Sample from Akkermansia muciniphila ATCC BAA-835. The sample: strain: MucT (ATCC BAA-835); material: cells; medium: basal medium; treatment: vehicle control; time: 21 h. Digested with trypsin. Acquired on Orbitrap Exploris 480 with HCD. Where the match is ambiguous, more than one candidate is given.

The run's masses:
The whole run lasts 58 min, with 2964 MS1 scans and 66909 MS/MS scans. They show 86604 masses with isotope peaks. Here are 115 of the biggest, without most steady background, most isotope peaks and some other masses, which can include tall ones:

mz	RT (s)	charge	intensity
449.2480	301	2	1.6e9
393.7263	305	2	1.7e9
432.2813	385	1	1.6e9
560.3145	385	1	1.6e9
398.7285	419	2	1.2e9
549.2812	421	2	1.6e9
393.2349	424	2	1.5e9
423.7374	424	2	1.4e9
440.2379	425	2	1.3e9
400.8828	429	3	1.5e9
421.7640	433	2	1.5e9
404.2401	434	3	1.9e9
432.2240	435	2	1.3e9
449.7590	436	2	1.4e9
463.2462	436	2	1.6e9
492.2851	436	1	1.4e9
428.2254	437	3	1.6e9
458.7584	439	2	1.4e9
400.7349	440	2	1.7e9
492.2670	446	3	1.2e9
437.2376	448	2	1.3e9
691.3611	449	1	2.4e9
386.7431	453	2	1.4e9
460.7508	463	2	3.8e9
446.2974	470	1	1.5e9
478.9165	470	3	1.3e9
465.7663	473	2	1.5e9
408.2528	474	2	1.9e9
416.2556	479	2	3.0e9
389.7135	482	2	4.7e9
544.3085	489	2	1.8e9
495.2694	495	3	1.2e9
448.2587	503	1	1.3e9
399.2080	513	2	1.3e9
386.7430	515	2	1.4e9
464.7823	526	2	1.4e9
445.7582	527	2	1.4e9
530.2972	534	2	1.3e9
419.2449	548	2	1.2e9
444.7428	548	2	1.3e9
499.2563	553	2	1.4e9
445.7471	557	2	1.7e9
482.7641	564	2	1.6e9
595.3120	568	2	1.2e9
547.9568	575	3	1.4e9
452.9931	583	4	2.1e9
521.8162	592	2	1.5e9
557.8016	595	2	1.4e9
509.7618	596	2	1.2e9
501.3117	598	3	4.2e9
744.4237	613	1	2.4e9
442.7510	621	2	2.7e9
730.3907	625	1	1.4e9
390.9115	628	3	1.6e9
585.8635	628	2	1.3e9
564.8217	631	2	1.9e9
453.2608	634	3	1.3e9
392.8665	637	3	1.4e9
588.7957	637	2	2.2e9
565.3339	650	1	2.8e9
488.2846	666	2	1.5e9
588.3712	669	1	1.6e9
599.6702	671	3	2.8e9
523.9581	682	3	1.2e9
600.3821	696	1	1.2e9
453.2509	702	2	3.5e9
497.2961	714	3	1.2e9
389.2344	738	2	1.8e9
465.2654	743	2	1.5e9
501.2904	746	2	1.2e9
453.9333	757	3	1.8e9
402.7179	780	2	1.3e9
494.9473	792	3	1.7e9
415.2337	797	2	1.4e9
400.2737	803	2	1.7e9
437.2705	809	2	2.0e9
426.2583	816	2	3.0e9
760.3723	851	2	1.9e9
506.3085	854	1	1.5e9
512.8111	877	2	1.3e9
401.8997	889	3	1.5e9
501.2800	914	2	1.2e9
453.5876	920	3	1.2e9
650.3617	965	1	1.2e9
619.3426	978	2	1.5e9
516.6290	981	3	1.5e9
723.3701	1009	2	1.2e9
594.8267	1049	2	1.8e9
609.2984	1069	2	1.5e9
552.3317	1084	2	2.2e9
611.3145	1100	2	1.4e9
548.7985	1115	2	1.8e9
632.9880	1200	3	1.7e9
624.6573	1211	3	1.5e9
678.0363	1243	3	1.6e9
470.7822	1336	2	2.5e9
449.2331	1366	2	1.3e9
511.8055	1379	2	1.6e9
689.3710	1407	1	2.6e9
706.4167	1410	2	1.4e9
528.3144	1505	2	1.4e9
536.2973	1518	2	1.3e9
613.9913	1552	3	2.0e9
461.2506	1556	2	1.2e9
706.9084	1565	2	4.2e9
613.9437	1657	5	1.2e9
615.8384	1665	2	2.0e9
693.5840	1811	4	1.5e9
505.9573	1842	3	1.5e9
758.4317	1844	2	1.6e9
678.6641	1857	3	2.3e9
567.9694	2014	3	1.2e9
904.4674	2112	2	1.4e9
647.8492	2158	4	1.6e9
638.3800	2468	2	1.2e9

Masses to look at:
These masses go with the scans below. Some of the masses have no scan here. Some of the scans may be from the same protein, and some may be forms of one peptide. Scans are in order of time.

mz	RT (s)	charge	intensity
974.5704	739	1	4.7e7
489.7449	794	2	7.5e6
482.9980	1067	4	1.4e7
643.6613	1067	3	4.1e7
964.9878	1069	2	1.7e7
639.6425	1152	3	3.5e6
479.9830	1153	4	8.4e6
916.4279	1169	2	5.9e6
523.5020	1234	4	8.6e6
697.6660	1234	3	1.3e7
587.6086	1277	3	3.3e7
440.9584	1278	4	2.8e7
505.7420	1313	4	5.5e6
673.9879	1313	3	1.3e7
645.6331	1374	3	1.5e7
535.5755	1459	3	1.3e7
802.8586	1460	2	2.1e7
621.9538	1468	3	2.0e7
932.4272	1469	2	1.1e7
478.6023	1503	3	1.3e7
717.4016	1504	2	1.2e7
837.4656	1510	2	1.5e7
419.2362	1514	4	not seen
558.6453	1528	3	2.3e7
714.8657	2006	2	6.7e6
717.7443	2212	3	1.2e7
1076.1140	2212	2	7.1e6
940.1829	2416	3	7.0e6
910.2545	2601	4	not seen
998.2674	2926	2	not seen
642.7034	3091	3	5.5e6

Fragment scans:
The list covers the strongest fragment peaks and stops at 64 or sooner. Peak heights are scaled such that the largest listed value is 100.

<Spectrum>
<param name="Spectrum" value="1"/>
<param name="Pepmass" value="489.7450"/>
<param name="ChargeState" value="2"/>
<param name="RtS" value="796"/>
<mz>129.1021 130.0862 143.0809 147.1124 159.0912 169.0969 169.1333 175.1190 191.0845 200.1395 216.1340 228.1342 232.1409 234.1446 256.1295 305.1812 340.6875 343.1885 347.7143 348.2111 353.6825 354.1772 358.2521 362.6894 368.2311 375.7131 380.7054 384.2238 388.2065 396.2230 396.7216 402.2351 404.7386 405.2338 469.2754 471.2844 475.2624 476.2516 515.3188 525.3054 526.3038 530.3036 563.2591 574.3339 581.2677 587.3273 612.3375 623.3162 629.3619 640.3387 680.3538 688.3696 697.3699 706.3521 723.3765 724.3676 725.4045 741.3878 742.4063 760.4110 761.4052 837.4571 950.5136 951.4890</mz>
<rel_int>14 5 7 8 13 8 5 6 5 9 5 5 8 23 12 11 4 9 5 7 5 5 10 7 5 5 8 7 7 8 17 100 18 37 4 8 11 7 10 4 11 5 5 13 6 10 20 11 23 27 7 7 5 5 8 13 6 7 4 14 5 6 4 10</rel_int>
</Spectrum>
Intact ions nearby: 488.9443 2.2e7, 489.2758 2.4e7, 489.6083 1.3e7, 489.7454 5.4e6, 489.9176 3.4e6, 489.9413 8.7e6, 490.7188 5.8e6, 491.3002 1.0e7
Peptide: SMWVKDGR - good, 90%
Source protein: Anthranilate synthase (Amuc_1531, B2ULG5)
Annotated peaks:
mz,ion
175.12,y1
232.14,y2
475.26,y4
574.33,y5
760.41,y6
380.71,y6²⁺
742.41,y6-H2O
191.08,a2
159.09,imm W
Probable co-eluting peptide: ESHNLPTTGQLNR (3+), giving y4 530.30, b5 581.27, y5 587.33, y6 688.37

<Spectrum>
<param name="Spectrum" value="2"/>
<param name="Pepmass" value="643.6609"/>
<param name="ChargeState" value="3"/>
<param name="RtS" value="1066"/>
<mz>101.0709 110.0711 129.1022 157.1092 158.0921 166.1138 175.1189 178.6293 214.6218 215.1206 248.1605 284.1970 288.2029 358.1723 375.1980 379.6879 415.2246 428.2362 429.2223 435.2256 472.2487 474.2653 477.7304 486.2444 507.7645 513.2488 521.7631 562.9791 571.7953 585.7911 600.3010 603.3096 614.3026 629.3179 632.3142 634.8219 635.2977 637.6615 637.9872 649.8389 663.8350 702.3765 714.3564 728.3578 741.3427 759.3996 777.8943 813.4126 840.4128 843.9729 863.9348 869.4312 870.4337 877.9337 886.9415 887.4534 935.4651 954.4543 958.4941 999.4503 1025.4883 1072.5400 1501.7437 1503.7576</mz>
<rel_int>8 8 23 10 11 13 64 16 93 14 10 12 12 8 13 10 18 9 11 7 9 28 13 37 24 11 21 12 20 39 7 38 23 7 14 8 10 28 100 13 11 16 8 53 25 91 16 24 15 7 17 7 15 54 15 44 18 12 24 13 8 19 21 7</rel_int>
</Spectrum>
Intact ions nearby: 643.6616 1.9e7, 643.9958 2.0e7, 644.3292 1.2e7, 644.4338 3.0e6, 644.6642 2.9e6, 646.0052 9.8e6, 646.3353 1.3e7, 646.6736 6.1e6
Peptide: RRDWSGVNAQGVEVAER - firm, 99%
Source protein: Histidinol dehydrogenase (Amuc_1714, B2UMH6)
Annotated peaks:
mz,ion
175.12,y1
375.20,y3
474.27,y4
603.31,y5
702.38,y6
759.40,y7
887.45,y8
958.49,y9
1072.54,y10
1501.74,y14
886.94,y16²⁺
157.11,b2²⁺
428.24,b3
214.62,b3²⁺
379.69,b6²⁺
429.22,b7²⁺
486.24,b8²⁺
521.76,b9²⁺
585.79,b10²⁺
614.30,b11²⁺
663.84,b12²⁺
728.36,b13²⁺
777.89,b14²⁺
813.41,b15²⁺
877.93,b16²⁺
158.09,y1-NH3
358.17,y3-NH3
870.43,y8-NH3
435.23,y8-H2O²⁺
741.34,b6-NH3
840.41,b7-NH3
954.45,b8-NH3
477.73,b8-NH3²⁺
1025.49,b9-NH3
513.25,b9-NH3²⁺
637.66,prec-H2O³⁺
637.99,prec-NH3³⁺
101.07,imm Q

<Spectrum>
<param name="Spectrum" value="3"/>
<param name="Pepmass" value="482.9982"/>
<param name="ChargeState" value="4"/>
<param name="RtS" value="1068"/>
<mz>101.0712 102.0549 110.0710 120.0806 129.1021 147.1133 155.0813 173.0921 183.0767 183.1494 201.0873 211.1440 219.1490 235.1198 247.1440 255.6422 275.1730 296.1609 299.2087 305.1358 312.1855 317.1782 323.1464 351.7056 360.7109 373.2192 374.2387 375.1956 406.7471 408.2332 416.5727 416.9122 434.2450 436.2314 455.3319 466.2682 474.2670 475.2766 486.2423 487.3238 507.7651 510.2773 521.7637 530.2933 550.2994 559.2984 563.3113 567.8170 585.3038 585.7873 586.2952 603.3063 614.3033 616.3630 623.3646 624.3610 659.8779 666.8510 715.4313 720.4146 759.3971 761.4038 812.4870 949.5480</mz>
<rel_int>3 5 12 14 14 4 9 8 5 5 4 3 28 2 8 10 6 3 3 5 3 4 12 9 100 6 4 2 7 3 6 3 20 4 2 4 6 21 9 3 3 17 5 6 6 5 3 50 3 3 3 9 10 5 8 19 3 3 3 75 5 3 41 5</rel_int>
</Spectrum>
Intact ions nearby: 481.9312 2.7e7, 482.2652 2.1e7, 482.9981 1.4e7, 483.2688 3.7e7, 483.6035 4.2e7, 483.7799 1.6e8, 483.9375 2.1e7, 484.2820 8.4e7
Same neutral mass as scan 2, at another charge and at about the same time. Recurring here: that scan's b8²⁺, b9²⁺, b10²⁺, b11²⁺, y3, y4, y5 and y7.
Peptide: RRDWSGVNAQGVEVAER - good, 90%
Source protein: Histidinol dehydrogenase (Amuc_1714, B2UMH6)
Annotated peaks:
mz,ion
375.20,y3
474.27,y4
603.31,y5
759.40,y7
586.30,y11²⁺
486.24,b8²⁺
521.76,b9²⁺
585.79,b10²⁺
614.30,b11²⁺
585.30,y5-H2O
101.07,imm Q
102.05,imm E
Probable co-eluting peptide: EALGQHPVEIVGAK (3+), giving y1 147.11, b2 201.09, y3 275.17, y4 374.24, y5 487.32, y6 616.36, y7 715.43, y8 812.49, y9 949.55

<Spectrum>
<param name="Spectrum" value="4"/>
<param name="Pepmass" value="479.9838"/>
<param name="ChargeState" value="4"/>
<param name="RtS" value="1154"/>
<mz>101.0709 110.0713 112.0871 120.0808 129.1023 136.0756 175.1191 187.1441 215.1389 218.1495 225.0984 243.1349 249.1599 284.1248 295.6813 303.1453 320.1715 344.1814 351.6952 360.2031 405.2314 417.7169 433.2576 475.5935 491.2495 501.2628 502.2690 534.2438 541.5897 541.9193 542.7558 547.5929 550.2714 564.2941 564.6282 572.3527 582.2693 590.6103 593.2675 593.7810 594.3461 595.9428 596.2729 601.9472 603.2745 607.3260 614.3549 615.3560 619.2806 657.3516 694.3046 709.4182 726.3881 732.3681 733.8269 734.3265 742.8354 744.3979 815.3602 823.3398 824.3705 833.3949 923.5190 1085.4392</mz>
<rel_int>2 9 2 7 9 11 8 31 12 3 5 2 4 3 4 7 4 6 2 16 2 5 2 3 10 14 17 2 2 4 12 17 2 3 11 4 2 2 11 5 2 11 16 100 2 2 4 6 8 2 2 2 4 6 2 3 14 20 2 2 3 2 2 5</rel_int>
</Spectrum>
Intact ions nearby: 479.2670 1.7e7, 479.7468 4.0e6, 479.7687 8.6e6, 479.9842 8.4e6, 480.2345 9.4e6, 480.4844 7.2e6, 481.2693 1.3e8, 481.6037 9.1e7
Peptide: IYRPSDTCFDEMKRR - firm, 99%
Source protein: Histidinol dehydrogenase (Amuc_1714, B2UMH6)
Annotated peaks:
mz,ion
175.12,y1
295.68,y4²⁺
360.20,y5²⁺
417.72,y6²⁺
491.25,y7²⁺
542.76,y8²⁺
694.30,y11²⁺
742.84,y12²⁺
547.59,y13³⁺
601.95,y14³⁺
433.26,b3
732.37,b6
534.24,y8-NH3²⁺
733.83,y12-H2O²⁺
734.33,y12-NH3²⁺
249.16,a2
320.17,internal YR
112.09,imm R-NH3
120.08,imm F
136.08,imm Y

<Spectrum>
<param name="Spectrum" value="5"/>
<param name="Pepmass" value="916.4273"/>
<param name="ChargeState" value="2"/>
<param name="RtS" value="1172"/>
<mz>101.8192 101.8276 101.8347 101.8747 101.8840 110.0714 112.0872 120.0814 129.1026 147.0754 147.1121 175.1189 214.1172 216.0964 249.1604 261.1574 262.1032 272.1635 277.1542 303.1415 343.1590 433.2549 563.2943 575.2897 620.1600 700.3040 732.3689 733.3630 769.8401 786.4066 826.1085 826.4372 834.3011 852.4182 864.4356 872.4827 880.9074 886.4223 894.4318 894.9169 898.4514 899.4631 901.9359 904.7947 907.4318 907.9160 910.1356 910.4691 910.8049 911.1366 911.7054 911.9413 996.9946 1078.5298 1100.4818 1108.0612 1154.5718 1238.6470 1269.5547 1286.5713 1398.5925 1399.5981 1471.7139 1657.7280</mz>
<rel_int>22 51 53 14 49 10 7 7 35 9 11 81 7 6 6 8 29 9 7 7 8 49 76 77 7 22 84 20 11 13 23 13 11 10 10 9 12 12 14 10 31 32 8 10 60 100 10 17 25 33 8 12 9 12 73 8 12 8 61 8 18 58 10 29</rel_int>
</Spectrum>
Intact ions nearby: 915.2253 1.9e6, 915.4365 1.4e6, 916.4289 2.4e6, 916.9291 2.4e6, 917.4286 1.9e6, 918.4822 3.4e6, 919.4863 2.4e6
Peptide: IYRPSDTC(pam)FDEMKR - speculative, 35%
Source protein: Histidinol dehydrogenase (Amuc_1714, B2UMH6), if the peptide is right
Annotated peaks:
mz,ion
175.12,y1
563.29,y4
1100.48,y8
1399.60,y11
700.30,y11²⁺
277.15,b2
433.25,b3
732.37,b6
1269.55,b10
1398.59,b11
1657.73,b13
769.84,y12-NH3²⁺
249.16,a2
907.43,prec-H2O²⁺
907.92,prec-NH3²⁺
112.09,imm R-NH3
120.08,imm F

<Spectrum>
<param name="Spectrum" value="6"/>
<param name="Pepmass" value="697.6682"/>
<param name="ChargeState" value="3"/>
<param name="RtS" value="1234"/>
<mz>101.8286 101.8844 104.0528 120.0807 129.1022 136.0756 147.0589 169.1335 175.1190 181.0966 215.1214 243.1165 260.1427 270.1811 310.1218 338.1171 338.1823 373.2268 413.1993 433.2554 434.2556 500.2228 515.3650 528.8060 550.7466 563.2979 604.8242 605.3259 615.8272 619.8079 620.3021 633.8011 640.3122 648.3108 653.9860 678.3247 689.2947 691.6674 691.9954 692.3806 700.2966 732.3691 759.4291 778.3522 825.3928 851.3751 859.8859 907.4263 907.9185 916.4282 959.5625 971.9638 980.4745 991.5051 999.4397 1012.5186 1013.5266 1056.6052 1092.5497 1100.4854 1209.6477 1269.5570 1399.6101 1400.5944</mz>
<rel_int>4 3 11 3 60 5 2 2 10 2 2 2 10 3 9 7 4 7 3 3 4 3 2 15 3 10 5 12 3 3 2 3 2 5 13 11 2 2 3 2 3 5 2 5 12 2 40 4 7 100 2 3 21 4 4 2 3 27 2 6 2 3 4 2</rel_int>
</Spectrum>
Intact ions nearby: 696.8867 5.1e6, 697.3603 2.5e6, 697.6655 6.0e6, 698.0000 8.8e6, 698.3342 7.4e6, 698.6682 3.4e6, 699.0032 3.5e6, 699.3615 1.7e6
Peptide: MKIYRPSDTC(pam)FDEMKR - good, 90%
Source protein: Histidinol dehydrogenase (Amuc_1714, B2UMH6)
Annotated peaks:
mz,ion
175.12,y1
434.26,y3
563.30,y4
678.32,y5
825.39,y6
413.20,y6²⁺
999.44,y7
500.22,y7²⁺
1100.49,y8
550.75,y8²⁺
1399.61,y11
700.30,y11²⁺
778.35,y12²⁺
859.89,y13²⁺
916.43,y14²⁺
980.47,y15²⁺
653.99,y15³⁺
260.14,b2
373.23,b3
991.51,b8
1092.55,b9
633.80,b10²⁺
851.38,y13-NH3²⁺
907.43,y14-H2O²⁺
907.92,y14-NH3²⁺
971.96,y15-NH3²⁺
243.12,b2-NH3
338.18,b5-NH3²⁺
691.67,prec-H2O³⁺
692.00,prec-NH3³⁺
433.26,internal IYR
104.05,imm M
120.08,imm F
136.08,imm Y

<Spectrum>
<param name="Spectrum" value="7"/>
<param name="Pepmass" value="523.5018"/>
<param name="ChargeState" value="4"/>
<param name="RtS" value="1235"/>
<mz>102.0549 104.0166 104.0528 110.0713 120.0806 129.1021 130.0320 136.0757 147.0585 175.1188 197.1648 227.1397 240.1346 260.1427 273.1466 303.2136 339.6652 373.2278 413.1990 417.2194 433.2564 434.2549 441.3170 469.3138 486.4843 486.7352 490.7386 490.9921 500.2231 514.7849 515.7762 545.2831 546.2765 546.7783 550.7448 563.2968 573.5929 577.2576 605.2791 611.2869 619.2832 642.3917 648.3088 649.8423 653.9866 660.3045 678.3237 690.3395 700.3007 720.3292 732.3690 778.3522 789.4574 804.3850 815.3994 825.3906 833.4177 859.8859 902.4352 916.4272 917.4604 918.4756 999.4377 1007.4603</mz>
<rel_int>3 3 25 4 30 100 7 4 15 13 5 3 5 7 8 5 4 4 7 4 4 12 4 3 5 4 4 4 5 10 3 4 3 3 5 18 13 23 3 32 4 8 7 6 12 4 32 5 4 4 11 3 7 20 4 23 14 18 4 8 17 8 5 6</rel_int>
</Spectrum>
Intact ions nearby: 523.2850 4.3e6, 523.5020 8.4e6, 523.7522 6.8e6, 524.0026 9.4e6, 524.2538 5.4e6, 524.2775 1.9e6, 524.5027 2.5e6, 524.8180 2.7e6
The same neutral mass as scan 6, in a different charge state and at about the same time. Shared peaks include that scan's y7, y7²⁺, y8²⁺, y11²⁺, y12²⁺, y13²⁺, y14²⁺ and y15³⁺.
Peptide: MKIYRPSDTC(pam)FDEMKR - good, 90%
Source protein: Histidinol dehydrogenase (Amuc_1714, B2UMH6)
Annotated peaks:
mz,ion
175.12,y1
303.21,y2
434.25,y3
563.30,y4
678.32,y5
339.67,y5²⁺
825.39,y6
413.20,y6²⁺
999.44,y7
500.22,y7²⁺
550.74,y8²⁺
700.30,y11²⁺
778.35,y12²⁺
859.89,y13²⁺
573.59,y13³⁺
916.43,y14²⁺
611.29,y14³⁺
653.99,y15³⁺
490.74,y15⁴⁺
260.14,b2
373.23,b3
546.78,b9²⁺
545.28,y4-H2O
273.15,y4-H2O²⁺
433.26,internal IYR
102.05,imm E
104.05,imm M
120.08,imm F
136.08,imm Y
490.99,y15⁴⁺ M+1

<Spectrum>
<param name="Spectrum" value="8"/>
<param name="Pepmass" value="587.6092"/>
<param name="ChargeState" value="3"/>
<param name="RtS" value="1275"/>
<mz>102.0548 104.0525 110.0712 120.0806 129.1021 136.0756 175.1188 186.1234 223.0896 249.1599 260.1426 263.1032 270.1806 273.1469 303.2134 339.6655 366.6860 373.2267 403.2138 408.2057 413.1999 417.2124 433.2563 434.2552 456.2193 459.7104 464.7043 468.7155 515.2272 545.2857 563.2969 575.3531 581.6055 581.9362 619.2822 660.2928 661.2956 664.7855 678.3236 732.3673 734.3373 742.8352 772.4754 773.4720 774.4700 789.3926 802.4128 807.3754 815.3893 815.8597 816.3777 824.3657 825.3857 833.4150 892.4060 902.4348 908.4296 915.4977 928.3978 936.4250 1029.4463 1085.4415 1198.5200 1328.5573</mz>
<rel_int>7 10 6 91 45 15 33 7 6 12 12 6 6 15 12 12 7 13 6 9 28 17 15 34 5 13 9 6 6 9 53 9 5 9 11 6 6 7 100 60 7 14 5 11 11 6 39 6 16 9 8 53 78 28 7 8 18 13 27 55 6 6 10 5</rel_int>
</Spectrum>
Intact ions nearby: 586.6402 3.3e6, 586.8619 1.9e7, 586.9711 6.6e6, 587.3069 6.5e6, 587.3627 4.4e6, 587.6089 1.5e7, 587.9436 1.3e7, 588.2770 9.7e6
Relative to scan 4, this peptide measures about 156.10 Da lighter. Recurring here: scan 4's b3, b6 and y1. Moved by the same mass, divided by the ion's charge: that scan's y6²⁺ to 339.67 (y5²⁺ here), y7²⁺ to 413.20 (y6²⁺ here), y8²⁺ to 464.70 (y7²⁺ here), y12²⁺ to 664.79 (y11²⁺ here).
Peptide: IYRPSDTCFDEMKR - firm, 99%
Source protein: Histidinol dehydrogenase (Amuc_1714, B2UMH6)
Annotated peaks:
mz,ion
175.12,y1
303.21,y2
434.26,y3
563.30,y4
678.32,y5
339.67,y5²⁺
825.39,y6
413.20,y6²⁺
928.40,y7
464.70,y7²⁺
1029.45,y8
515.23,y8²⁺
1328.56,y11
664.79,y11²⁺
742.84,y12²⁺
824.37,y13²⁺
433.26,b3
732.37,b6
366.69,b6²⁺
833.42,b7
417.21,b7²⁺
936.43,b8
468.72,b8²⁺
1198.52,b10
545.29,y4-H2O
273.15,y4-H2O²⁺
661.30,y5-NH3
807.38,y6-H2O
815.86,y13-NH3²⁺
408.21,b7-H2O²⁺
459.71,b8-H2O²⁺
249.16,a2
908.43,a8
581.61,prec-H2O³⁺
581.94,prec-NH3³⁺
260.14,internal MK
263.10,internal FD
456.22,internal RPSD
102.05,imm E
104.05,imm M
120.08,imm F
136.08,imm Y

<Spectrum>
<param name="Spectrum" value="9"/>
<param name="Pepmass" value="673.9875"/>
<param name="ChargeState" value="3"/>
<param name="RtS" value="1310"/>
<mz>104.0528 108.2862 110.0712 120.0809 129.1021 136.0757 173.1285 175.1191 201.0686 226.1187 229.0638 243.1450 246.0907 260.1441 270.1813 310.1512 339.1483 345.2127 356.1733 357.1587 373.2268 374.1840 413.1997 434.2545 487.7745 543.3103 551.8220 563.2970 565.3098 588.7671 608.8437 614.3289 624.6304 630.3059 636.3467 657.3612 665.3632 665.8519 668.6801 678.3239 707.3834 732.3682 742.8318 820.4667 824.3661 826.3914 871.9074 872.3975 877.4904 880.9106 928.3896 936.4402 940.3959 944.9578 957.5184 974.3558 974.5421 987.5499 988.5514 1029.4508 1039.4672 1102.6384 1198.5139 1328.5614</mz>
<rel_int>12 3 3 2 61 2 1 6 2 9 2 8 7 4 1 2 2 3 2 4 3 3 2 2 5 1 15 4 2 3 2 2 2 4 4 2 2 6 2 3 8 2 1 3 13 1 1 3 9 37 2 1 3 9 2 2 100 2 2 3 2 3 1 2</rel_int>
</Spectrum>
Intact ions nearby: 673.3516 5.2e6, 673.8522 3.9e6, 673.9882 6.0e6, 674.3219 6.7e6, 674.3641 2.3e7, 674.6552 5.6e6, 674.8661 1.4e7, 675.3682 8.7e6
Against scan 7, the neutral mass is about 71.04 Da lighter. Recurring here: that scan's b2, b3, y1, y3, y4, y5 and y6²⁺. Shifted by that mass, divided by the ion's charge: scan 7's y12²⁺ to 742.83, y13²⁺ to 824.37, y14²⁺ to 880.91, y15³⁺ to 630.31.
Peptide: MKIYRPSDTCFDEMKR - firm, 99%
Source protein: Histidinol dehydrogenase (Amuc_1714, B2UMH6)
Annotated peaks:
mz,ion
175.12,y1
434.25,y3
563.30,y4
678.32,y5
413.20,y6²⁺
1029.45,y8
1328.56,y11
742.83,y12²⁺
824.37,y13²⁺
880.91,y14²⁺
944.96,y15²⁺
630.31,y15³⁺
260.14,b2
373.23,b3
871.91,y14-H2O²⁺
872.40,y14-NH3²⁺
936.44,y15-NH3²⁺
104.05,imm M
120.08,imm F
136.08,imm Y
Probable co-eluting peptide: MNKPGLAALNYR (2+), giving b2 246.09, b3 374.18, y4 565.31, y5 636.35, y6 707.38, y7 820.47, y8 877.49, y9 974.54, y10 1102.64

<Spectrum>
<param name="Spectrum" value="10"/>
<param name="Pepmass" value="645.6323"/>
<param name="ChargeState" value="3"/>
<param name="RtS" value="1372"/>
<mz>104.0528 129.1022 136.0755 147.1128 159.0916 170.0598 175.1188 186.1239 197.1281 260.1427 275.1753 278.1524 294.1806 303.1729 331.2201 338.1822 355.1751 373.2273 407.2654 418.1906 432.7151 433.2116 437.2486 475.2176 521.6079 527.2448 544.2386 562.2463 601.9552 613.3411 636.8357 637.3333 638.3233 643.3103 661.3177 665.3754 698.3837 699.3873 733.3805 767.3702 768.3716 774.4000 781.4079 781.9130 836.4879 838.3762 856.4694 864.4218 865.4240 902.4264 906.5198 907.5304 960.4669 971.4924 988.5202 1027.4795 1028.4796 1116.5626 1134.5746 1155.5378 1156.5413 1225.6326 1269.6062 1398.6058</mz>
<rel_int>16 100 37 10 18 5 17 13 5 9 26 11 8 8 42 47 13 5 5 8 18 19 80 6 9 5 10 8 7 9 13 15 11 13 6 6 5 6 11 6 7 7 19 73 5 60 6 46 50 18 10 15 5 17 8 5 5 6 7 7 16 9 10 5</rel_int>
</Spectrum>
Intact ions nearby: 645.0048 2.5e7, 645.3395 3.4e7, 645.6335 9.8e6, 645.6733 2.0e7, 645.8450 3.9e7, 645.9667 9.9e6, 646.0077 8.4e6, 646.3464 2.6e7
Peptide: MKIYRPSDTC(pam)FDEMK - speculative, 35%
Source protein: Histidinol dehydrogenase (Amuc_1714, B2UMH6), if the peptide is right
Annotated peaks:
mz,ion
147.11,y1
278.15,y2
838.38,y13²⁺
902.43,y14²⁺
601.96,y14³⁺
260.14,b2
373.23,b3
129.10,y1-H2O
338.18,b5-NH3²⁺
104.05,imm M
136.08,imm Y

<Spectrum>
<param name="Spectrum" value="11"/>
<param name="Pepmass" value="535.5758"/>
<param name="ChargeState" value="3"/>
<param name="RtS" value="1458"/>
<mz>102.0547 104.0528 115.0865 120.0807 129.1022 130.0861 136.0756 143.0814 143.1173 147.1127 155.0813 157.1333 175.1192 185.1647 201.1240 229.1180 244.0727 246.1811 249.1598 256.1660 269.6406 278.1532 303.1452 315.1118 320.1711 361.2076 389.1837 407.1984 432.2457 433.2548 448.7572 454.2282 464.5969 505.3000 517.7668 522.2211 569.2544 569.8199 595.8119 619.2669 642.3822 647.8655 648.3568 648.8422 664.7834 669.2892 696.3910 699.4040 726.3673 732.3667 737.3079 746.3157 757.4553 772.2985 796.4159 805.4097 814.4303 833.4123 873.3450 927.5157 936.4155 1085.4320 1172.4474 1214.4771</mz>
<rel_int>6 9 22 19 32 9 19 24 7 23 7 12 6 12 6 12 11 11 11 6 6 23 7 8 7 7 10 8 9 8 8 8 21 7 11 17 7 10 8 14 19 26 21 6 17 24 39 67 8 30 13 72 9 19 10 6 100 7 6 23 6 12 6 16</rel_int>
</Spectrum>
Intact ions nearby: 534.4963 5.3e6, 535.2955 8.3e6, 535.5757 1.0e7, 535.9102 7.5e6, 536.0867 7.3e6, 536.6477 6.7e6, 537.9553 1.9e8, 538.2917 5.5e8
Compared with scan 8, this peptide measures about 156.10 Da lighter. Recurring here: that scan's b3, b6, b7 and b8. Shifted by that mass: scan 8's y2 to 147.11 (y1 here), y3 to 278.15 (y2 here), y4 to 407.20 (y3 here), y5 to 522.22 (y4 here), y6 to 669.29 (y5 here).
Peptide: IYRPSDTCFDEMK - firm, 99%
Source protein: Histidinol dehydrogenase (Amuc_1714, B2UMH6)
Annotated peaks:
mz,ion
147.11,y1
278.15,y2
407.20,y3
522.22,y4
669.29,y5
772.30,y6
873.35,y7
1172.45,y10
664.78,y11²⁺
746.32,y12²⁺
433.25,b3
732.37,b6
833.41,b7
936.42,b8
129.10,y1-H2O
130.09,y1-NH3
389.18,y3-H2O
737.31,y12-H2O²⁺
249.16,a2
102.05,imm E
104.05,imm M
120.08,imm F
136.08,imm Y
Probable co-eluting peptide: AAIDGPLADVK (2+), giving b2 143.08, y2 246.18, b3 256.17, y3 361.21, y4 432.25, y6 642.38, y7 699.40, y8 814.43, y9 927.52

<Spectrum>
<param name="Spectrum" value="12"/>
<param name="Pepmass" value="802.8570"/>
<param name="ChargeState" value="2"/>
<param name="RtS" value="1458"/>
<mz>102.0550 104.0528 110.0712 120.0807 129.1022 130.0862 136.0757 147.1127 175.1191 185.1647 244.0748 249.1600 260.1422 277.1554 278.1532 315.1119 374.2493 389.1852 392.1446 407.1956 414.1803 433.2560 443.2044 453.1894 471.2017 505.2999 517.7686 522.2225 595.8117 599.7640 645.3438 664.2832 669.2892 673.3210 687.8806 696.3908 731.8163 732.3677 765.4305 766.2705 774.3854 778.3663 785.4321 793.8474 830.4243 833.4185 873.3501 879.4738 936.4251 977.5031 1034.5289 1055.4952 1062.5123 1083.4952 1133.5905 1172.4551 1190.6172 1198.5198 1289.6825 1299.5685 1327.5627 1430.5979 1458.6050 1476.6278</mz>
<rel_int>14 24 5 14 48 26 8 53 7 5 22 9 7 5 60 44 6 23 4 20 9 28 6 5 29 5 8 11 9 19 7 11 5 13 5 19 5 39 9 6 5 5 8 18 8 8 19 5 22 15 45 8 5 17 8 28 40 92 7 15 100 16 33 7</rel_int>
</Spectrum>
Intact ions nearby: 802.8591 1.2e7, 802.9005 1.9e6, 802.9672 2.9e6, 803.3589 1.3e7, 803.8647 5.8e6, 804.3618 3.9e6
The same neutral mass as scan 11, at another charge and at about the same time. Recurring here: that scan's b8, y1, y2, y3, y4, y5, y7 and y10.
Peptide: IYRPSDTCFDEMK - firm, 99%
Source protein: Histidinol dehydrogenase (Amuc_1714, B2UMH6)
Annotated peaks:
mz,ion
147.11,y1
278.15,y2
407.20,y3
522.22,y4
669.29,y5
873.35,y7
1172.46,y10
277.16,b2
433.26,b3
732.37,b6
833.42,b7
936.43,b8
1083.50,b9
1198.52,b10
599.76,b10²⁺
1327.56,b11
664.28,b11²⁺
1458.61,b12
129.10,y1-H2O
130.09,y1-NH3
260.14,y2-H2O
389.19,y3-H2O
249.16,a2
1055.50,a9
1299.57,a11
793.85,prec-H2O²⁺
392.14,internal FDE
102.06,imm E
104.05,imm M
120.08,imm F
136.08,imm Y

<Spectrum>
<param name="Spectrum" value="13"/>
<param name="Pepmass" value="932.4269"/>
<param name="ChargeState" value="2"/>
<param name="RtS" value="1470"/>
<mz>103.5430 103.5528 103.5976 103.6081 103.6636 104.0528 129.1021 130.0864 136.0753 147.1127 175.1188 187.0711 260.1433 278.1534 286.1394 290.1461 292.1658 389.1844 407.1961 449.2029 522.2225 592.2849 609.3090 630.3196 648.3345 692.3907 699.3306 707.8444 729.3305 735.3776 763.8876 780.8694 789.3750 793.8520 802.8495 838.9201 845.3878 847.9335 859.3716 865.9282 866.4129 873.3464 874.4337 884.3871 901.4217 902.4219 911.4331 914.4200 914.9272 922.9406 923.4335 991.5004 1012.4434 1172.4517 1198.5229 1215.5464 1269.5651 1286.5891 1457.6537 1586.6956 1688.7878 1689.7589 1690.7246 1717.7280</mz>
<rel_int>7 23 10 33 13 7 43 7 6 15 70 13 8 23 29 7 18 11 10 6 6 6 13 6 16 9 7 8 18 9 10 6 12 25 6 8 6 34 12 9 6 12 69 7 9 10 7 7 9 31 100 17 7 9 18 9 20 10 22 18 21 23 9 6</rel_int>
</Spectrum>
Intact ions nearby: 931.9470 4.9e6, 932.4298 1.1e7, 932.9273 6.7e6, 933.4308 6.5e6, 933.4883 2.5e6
Compared with scan 9, this peptide measures about 156.10 Da lighter. Recurring here: that scan's b2. Moved by the same mass: scan 9's y3 to 278.15 (y2 here), y4 to 407.20 (y3 here), y5 to 522.22 (y4 here), y8 to 873.35 (y7 here), y11 to 1172.45 (y10 here).
Peptide: MKIYRPSDTCFDEMK - firm, 99%
Source protein: Histidinol dehydrogenase (Amuc_1714, B2UMH6)
Annotated peaks:
mz,ion
147.11,y1
278.15,y2
407.20,y3
522.22,y4
873.35,y7
1172.45,y10
802.85,y13²⁺
260.14,b2
692.39,b5
991.50,b8
1457.65,b12
729.33,b12²⁺
1586.70,b13
793.85,b13²⁺
1717.73,b14
859.37,b14²⁺
129.10,y1-H2O
130.09,y1-NH3
389.18,y3-H2O
104.05,imm M
136.08,imm Y
Probable co-eluting peptide: DAVYKAWQYEYRDR (2+), giving y1 175.12, b2 187.07, b3 286.14, y2 290.15, b4 449.20, y4 609.31, b6 648.33, y6 901.42, y8 1215.55, y9 1286.59

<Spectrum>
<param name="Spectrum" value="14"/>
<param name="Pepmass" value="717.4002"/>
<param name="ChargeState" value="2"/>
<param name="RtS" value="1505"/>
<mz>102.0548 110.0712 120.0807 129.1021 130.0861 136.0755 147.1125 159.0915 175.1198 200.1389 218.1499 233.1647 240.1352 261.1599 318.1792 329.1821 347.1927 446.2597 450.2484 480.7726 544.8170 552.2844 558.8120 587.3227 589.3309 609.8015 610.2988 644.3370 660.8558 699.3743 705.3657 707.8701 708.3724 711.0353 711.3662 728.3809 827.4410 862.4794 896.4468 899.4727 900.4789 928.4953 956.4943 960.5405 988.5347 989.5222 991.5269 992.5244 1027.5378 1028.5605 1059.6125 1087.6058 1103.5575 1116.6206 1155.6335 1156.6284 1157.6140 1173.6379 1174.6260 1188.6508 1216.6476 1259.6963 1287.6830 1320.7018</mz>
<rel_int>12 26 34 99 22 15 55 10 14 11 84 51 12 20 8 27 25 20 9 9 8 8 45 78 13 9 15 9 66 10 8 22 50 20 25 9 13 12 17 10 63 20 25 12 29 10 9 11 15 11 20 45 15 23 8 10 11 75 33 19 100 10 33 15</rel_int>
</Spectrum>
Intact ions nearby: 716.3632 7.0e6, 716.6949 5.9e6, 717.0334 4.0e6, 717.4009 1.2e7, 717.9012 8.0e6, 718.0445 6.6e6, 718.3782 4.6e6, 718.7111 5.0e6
Peptide: IFGPGNRFVVEAK - firm, 99%
Source protein: Histidinol dehydrogenase (Amuc_1714, B2UMH6)
Annotated peaks:
mz,ion
147.11,y1
218.15,y2
347.19,y3
446.26,y4
1116.62,y10
558.81,y10²⁺
1173.64,y11
587.32,y11²⁺
1320.70,y12
660.86,y12²⁺
261.16,b2
318.18,b3
988.53,b9
1087.61,b10
1216.65,b11
1287.68,b12
129.10,y1-H2O
130.09,y1-NH3
200.14,y2-H2O
329.18,y3-H2O
1155.63,y11-H2O
233.16,a2
960.54,a9
1059.61,a10
1188.65,a11
1259.70,a12
102.05,imm E
120.08,imm F
1156.63,y11-H2O M+1

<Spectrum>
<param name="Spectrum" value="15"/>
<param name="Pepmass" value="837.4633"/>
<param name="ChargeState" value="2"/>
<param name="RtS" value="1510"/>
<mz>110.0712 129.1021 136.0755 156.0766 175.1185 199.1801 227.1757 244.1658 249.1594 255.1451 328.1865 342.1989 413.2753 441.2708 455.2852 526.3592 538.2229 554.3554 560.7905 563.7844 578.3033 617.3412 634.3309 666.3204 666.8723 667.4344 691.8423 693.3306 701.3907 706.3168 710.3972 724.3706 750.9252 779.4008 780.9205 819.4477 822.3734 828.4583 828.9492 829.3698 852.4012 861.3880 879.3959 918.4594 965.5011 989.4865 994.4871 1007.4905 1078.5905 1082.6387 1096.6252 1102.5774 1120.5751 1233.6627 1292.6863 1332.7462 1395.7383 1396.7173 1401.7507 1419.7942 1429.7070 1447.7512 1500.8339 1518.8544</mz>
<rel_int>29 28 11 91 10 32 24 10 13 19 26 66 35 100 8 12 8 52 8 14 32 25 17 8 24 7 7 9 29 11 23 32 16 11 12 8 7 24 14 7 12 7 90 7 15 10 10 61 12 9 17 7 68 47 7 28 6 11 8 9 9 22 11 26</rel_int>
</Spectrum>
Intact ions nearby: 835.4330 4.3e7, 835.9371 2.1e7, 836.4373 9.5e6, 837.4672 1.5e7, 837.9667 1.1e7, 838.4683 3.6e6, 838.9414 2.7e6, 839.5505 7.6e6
Peptide: IIDVILKGEDHVSVH - firm, 99%
Source protein: Anthranilate synthase (Amuc_1531, B2ULG5)
Annotated peaks:
mz,ion
156.08,y1
255.15,y2
578.30,y5
693.33,y6
822.37,y7
879.40,y8
1007.49,y9
1120.58,y10
560.79,y10²⁺
1447.75,y13
724.37,y13²⁺
780.92,y14²⁺
227.18,b2
342.20,b3
441.27,b4
554.36,b5
667.43,b6
1096.63,b10
617.34,b11²⁺
1332.75,b12
666.87,b12²⁺
1419.79,b13
710.40,b13²⁺
1518.85,b14
861.39,y8-H2O
989.49,y9-H2O
701.39,b13-H2O²⁺
1500.83,b14-H2O
750.93,b14-H2O²⁺
199.18,a2
413.28,a4
526.36,a5
828.46,prec-H2O²⁺
828.95,prec-NH3²⁺
328.19,internal IDV
110.07,imm H

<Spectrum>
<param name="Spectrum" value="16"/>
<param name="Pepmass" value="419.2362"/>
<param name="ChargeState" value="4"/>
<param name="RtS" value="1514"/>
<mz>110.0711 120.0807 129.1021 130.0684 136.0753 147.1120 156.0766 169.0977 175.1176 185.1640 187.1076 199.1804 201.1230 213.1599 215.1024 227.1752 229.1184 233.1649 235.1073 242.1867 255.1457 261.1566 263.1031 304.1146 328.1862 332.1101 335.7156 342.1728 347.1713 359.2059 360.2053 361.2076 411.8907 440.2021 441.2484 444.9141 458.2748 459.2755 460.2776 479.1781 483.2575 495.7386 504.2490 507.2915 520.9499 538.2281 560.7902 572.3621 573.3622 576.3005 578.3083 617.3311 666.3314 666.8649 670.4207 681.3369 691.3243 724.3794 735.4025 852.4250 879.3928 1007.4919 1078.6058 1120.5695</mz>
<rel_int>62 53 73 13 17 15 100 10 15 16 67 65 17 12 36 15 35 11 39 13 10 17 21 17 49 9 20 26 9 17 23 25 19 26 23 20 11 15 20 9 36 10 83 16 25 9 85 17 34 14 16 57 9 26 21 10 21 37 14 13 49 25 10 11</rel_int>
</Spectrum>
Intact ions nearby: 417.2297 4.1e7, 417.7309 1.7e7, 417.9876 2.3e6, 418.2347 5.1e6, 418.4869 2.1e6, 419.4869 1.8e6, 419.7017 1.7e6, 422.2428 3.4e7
Same neutral mass as scan 15, at another charge and at about the same time. The peaks in common include that scan's y1, y2, y5, y8, y9, y10, y10²⁺ and y13²⁺.
Peptide: IIDVILKGEDHVSVH - firm, 99%
Source protein: Anthranilate synthase (Amuc_1531, B2ULG5)
Annotated peaks:
mz,ion
156.08,y1
255.15,y2
342.17,y3
441.25,y4
578.31,y5
347.17,y6²⁺
879.39,y8
440.20,y8²⁺
1007.49,y9
504.25,y9²⁺
1120.57,y10
560.79,y10²⁺
617.33,y11²⁺
411.89,y11³⁺
666.86,y12²⁺
724.38,y13²⁺
483.26,y13³⁺
520.95,y14³⁺
227.18,b2
444.91,b12³⁺
495.74,y9-NH3²⁺
1078.61,b10-H2O
199.18,a2
169.10,internal VS-H2O
185.16,internal VI-CO
187.11,internal VS
201.12,internal ID-CO
213.16,internal VI
215.10,internal DV
229.12,internal ID
242.19,internal LK
328.19,internal IDV
110.07,imm H

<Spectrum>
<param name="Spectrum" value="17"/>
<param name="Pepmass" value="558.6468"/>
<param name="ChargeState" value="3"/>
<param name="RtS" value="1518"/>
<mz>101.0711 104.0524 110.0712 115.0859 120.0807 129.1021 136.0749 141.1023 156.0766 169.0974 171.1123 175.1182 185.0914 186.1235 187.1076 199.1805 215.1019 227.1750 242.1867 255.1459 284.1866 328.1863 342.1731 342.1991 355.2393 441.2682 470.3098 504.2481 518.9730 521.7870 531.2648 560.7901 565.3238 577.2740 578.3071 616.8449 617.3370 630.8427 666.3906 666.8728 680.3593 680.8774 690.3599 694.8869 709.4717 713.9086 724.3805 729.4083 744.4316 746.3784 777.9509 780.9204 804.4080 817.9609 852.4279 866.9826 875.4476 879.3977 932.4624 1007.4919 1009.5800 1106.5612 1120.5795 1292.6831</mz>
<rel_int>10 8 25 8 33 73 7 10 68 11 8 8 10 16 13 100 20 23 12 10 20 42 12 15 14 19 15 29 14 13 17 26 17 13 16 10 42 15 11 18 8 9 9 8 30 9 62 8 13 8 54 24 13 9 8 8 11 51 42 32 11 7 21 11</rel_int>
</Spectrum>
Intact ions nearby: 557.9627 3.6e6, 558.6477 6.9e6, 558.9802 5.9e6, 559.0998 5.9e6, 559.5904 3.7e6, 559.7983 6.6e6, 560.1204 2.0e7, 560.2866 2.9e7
Same neutral mass as scan 16, in a different charge state and at about the same time. Shared peaks include scan 16's y3, y5, y8, y9, y9²⁺, y10, y10²⁺ and y13²⁺.
Peptide: IIDVILKGEDHVSVH - firm, 99%
Source protein: Anthranilate synthase (Amuc_1531, B2ULG5)
Annotated peaks:
mz,ion
156.08,y1
255.15,y2
342.17,y3
578.31,y5
879.40,y8
1007.49,y9
504.25,y9²⁺
1120.58,y10
560.79,y10²⁺
724.38,y13²⁺
780.92,y14²⁺
227.18,b2
342.20,b3
441.27,b4
617.34,b11²⁺
666.87,b12²⁺
199.18,a2
169.10,internal VS-H2O
186.12,internal KG
187.11,internal VS
215.10,internal DV
242.19,internal LK
328.19,internal IDV
110.07,imm H

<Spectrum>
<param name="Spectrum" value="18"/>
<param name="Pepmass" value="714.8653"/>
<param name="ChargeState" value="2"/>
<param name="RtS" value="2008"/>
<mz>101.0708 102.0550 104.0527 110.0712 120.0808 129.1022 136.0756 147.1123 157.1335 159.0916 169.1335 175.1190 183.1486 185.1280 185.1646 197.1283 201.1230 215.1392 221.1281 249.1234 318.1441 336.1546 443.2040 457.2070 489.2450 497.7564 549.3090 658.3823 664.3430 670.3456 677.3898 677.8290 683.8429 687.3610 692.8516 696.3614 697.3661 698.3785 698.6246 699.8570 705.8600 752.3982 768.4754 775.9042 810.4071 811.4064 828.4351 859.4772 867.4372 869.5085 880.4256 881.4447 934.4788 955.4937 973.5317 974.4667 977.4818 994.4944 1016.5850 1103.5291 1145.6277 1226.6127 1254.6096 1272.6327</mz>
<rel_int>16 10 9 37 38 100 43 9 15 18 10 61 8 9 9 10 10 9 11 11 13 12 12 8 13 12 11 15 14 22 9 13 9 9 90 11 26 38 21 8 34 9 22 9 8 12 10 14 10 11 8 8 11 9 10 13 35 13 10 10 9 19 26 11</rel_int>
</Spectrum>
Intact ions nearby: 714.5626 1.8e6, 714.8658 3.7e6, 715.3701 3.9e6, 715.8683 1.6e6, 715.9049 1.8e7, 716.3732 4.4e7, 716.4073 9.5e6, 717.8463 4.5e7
Peptide: unassigned

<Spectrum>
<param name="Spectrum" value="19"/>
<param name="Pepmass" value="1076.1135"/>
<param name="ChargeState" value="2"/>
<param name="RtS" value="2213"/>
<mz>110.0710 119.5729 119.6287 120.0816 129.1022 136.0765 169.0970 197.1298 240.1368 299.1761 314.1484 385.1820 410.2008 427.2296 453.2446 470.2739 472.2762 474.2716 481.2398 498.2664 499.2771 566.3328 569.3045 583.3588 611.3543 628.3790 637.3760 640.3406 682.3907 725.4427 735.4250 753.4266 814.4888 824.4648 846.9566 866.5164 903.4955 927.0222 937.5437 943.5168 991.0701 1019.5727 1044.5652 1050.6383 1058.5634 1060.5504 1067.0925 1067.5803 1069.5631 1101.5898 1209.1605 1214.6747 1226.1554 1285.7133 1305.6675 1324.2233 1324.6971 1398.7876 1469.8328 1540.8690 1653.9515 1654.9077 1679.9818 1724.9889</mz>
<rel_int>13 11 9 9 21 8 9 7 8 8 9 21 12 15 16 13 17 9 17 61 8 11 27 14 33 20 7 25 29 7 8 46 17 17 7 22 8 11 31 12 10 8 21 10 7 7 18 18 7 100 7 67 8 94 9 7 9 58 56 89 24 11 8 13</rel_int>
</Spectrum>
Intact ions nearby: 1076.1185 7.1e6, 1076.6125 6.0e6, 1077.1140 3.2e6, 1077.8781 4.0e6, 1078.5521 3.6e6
Peptide: IGGAQAIAALALGTESVRPVEK - firm, 99%
Source protein: Histidinol dehydrogenase (Amuc_1714, B2UMH6)
Annotated peaks:
mz,ion
472.28,y4
628.38,y5
814.49,y7
943.52,y8
1044.57,y9
1101.59,y10
1214.67,y11
1285.71,y12
1398.79,y13
1469.83,y14
735.43,y14²⁺
1540.87,y15
1653.95,y16
1724.99,y17
927.02,y18²⁺
991.07,y20²⁺
1019.57,y21²⁺
299.18,b4
427.23,b5
498.27,b6
611.35,b7
682.39,b8
753.43,b9
866.52,b10
937.54,b11
1050.64,b12
129.10,y1-H2O
410.20,b5-NH3
481.24,b6-NH3
470.27,a6
583.36,a7
1067.09,prec-H2O²⁺
1067.58,prec-NH3²⁺
197.13,internal PV
314.15,internal GGAQ

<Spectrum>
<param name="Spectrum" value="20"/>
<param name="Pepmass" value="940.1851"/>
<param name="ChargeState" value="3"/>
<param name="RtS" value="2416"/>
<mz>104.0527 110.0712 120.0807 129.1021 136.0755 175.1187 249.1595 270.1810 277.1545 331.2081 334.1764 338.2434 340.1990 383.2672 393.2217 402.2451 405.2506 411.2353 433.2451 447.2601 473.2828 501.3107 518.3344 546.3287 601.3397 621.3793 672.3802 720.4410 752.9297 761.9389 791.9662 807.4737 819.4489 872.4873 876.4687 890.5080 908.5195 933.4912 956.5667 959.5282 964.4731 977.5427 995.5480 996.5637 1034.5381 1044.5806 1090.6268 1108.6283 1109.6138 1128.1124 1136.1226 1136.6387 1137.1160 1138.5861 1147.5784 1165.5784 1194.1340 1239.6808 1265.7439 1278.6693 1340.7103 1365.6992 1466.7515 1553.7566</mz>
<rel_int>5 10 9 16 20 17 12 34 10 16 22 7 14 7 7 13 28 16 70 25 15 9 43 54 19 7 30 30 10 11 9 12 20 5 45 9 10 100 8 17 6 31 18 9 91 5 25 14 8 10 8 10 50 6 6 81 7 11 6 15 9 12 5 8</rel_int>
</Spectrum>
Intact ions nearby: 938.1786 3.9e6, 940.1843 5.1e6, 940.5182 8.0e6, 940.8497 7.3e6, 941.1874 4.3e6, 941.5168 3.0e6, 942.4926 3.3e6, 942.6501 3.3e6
Peptide: VGIYIPGGKAPLVSTSIMTGGFAQAAGVR - firm, 99%
Source protein: Histidinol dehydrogenase (Amuc_1714, B2UMH6)
Annotated peaks:
mz,ion
175.12,y1
331.21,y3
402.25,y4
473.28,y5
601.34,y6
672.38,y7
819.45,y8
876.47,y9
933.49,y10
1034.54,y11
1165.58,y12
1278.67,y13
1365.70,y14
1466.75,y15
1553.76,y16
1137.12,y24²⁺
270.18,b3
433.25,b4
546.33,b5
956.57,b10
1109.61,b23²⁺
1147.58,y12-H2O
1128.11,y24-H2O²⁺
761.94,b16-H2O²⁺
129.10,a2
405.25,a4
518.33,a5
249.16,internal IY-CO
277.15,internal IY
334.18,internal GIY
340.20,internal PGGK
411.24,internal PGGKA
447.26,internal GIYI
104.05,imm M
120.08,imm F
136.08,imm Y

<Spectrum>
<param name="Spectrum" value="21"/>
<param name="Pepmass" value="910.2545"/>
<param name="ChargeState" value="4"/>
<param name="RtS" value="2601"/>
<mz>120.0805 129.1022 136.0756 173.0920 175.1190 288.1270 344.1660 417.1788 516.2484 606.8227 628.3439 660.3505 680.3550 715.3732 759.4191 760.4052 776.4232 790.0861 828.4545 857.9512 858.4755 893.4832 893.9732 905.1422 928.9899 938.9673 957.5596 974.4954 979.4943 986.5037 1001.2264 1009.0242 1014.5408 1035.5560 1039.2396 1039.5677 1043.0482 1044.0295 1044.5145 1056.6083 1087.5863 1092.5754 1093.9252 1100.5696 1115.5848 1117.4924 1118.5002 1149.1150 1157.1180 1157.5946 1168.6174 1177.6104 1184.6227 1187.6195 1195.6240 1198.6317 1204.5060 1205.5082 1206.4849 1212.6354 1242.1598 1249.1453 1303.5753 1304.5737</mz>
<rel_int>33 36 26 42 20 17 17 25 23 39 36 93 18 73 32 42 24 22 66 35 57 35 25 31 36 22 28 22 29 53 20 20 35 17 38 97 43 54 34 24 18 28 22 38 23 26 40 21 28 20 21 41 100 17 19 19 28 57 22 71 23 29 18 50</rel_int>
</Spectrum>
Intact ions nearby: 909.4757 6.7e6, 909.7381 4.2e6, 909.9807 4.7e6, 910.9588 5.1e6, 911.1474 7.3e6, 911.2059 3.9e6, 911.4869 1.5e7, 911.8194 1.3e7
Peptide: unknown
Some peaks fit a peptide that may have been co-isolated: FTGLLIEHFEGKFPTWLSPEQVR (3+), giving y1 175.12, y5 628.34, y6 715.37, y7 828.45, y8 1014.54, y9 1115.58, y10 1212.64

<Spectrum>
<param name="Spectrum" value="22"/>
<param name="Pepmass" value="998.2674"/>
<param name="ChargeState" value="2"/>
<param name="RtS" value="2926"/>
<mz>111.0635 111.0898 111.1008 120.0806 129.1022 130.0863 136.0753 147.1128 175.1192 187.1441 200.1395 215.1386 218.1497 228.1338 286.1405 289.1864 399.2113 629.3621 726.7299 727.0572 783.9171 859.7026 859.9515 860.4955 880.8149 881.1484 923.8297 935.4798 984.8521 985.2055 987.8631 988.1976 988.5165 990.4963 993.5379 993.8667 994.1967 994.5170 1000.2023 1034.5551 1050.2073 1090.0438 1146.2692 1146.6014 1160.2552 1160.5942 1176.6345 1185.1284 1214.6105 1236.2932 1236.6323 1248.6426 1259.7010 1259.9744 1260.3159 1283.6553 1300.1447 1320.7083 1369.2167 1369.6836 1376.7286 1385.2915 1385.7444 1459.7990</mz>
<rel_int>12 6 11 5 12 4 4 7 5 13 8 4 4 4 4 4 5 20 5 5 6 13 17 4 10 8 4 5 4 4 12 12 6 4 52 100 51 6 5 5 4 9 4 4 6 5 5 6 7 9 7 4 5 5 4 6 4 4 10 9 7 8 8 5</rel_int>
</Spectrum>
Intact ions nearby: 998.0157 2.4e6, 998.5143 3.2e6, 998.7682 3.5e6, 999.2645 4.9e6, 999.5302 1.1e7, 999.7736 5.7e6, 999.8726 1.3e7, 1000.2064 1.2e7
Peptide: no peptide assigned

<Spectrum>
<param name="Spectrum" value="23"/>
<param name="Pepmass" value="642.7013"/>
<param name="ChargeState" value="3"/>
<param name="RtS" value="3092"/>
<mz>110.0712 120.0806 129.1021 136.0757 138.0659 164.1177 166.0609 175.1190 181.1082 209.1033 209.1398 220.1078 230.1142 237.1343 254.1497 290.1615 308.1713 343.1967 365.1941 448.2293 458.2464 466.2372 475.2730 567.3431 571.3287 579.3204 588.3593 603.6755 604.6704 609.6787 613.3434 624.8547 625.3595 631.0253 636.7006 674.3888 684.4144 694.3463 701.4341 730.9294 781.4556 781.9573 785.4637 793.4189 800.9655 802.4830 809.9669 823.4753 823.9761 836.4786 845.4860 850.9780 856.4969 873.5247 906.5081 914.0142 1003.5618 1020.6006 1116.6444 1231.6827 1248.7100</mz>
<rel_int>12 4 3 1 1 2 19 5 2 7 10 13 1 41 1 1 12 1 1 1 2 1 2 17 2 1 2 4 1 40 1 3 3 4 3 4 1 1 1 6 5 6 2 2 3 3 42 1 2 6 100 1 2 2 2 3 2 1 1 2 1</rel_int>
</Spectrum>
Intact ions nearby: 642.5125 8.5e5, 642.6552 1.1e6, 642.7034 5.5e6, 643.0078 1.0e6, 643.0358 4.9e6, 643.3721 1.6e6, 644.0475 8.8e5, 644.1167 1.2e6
Peptide: VHAGTLVDLFATILSGRR - firm, 99%
Source protein: ABC transporter related (Amuc_0361, B2UMZ4)
Annotated peaks:
mz,ion
175.12,y1
475.27,y4
588.36,y5
701.43,y6
802.48,y7
873.52,y8
1020.60,y9
567.34,y10²⁺
1248.71,y11
624.85,y11²⁺
674.39,y12²⁺
730.93,y13²⁺
781.46,y14²⁺
809.97,y15²⁺
845.49,y16²⁺
914.01,y17²⁺
609.68,y17³⁺
237.13,b2
308.17,b3
365.19,b4
466.24,b5
579.32,b6
290.16,b6²⁺
793.42,b8
906.51,b9
458.25,y4-NH3
571.33,y5-NH3
684.41,y6-NH3
785.46,y7-NH3
856.50,y8-NH3
1003.56,y9-NH3
1116.64,y10-NH3
1231.68,y11-NH3
800.97,y15-H2O²⁺
836.48,y16-H2O²⁺
448.23,b5-H2O
209.14,a2
636.70,prec-H2O³⁺
181.11,internal HA-CO
209.10,internal HA
230.11,internal AGT
343.20,internal AGTL
110.07,imm H
120.08,imm F
625.36,y11²⁺ M+1
781.96,y14²⁺ M+1

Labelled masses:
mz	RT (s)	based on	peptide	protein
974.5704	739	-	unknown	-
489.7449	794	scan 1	SMWVKDGR	Anthranilate synthase (B2ULG5)
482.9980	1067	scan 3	RRDWSGVNAQGVEVAER	Histidinol dehydrogenase (B2UMH6)
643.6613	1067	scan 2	RRDWSGVNAQGVEVAER	Histidinol dehydrogenase (B2UMH6)
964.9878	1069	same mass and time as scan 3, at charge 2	RRDWSGVNAQGVEVAER	Histidinol dehydrogenase (B2UMH6)
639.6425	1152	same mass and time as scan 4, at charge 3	IYRPSDTCFDEMKRR	Histidinol dehydrogenase (B2UMH6)
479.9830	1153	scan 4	IYRPSDTCFDEMKRR	Histidinol dehydrogenase (B2UMH6)
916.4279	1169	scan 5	IYRPSDTC(pam)FDEMKR (only a guess)	Histidinol dehydrogenase (B2UMH6), if the peptide is right
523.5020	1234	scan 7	MKIYRPSDTC(pam)FDEMKR	Histidinol dehydrogenase (B2UMH6)
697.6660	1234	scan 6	MKIYRPSDTC(pam)FDEMKR	Histidinol dehydrogenase (B2UMH6)
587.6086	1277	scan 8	IYRPSDTCFDEMKR	Histidinol dehydrogenase (B2UMH6)
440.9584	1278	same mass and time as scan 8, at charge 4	IYRPSDTCFDEMKR	Histidinol dehydrogenase (B2UMH6)
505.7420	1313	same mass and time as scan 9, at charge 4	MKIYRPSDTCFDEMKR	Histidinol dehydrogenase (B2UMH6)
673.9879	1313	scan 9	MKIYRPSDTCFDEMKR	Histidinol dehydrogenase (B2UMH6)
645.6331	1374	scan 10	MKIYRPSDTC(pam)FDEMK (only a guess)	Histidinol dehydrogenase (B2UMH6), if the peptide is right
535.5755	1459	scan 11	IYRPSDTCFDEMK	Histidinol dehydrogenase (B2UMH6)
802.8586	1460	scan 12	IYRPSDTCFDEMK	Histidinol dehydrogenase (B2UMH6)
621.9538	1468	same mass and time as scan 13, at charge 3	MKIYRPSDTCFDEMK	Histidinol dehydrogenase (B2UMH6)
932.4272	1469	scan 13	MKIYRPSDTCFDEMK	Histidinol dehydrogenase (B2UMH6)
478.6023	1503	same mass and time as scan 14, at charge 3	IFGPGNRFVVEAK	Histidinol dehydrogenase (B2UMH6)
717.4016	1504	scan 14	IFGPGNRFVVEAK	Histidinol dehydrogenase (B2UMH6)
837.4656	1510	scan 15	IIDVILKGEDHVSVH	Anthranilate synthase (B2ULG5)
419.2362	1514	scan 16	IIDVILKGEDHVSVH	Anthranilate synthase (B2ULG5)
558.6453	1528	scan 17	IIDVILKGEDHVSVH	Anthranilate synthase (B2ULG5)
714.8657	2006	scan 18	unknown	-
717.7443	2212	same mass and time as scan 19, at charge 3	IGGAQAIAALALGTESVRPVEK	Histidinol dehydrogenase (B2UMH6)
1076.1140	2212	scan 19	IGGAQAIAALALGTESVRPVEK	Histidinol dehydrogenase (B2UMH6)
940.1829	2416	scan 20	VGIYIPGGKAPLVSTSIMTGGFAQAAGVR	Histidinol dehydrogenase (B2UMH6)
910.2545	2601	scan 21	unknown	-
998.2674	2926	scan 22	unknown	-
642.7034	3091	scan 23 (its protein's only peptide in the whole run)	VHAGTLVDLFATILSGRR	ABC transporter related (B2UMZ4) (rests on one peptide)

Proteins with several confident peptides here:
- Scans 1, 15, 16 and 17: 2 peptides of Anthranilate synthase (Amuc_1531, B2ULG5). These scans cover residues 414-421 and 449-463 of its 463 residues.
- Scans 2, 3, 4, 6, 7, 8, 9, 11, 12, 13, 14, 19 and 20: 9 peptides of Histidinol dehydrogenase (Amuc_1714, B2UMH6). These scans cover residues 1-17, 102-118, 125-153 and 186-220 of its 432 residues. Scans 5 and 10 may belong here too.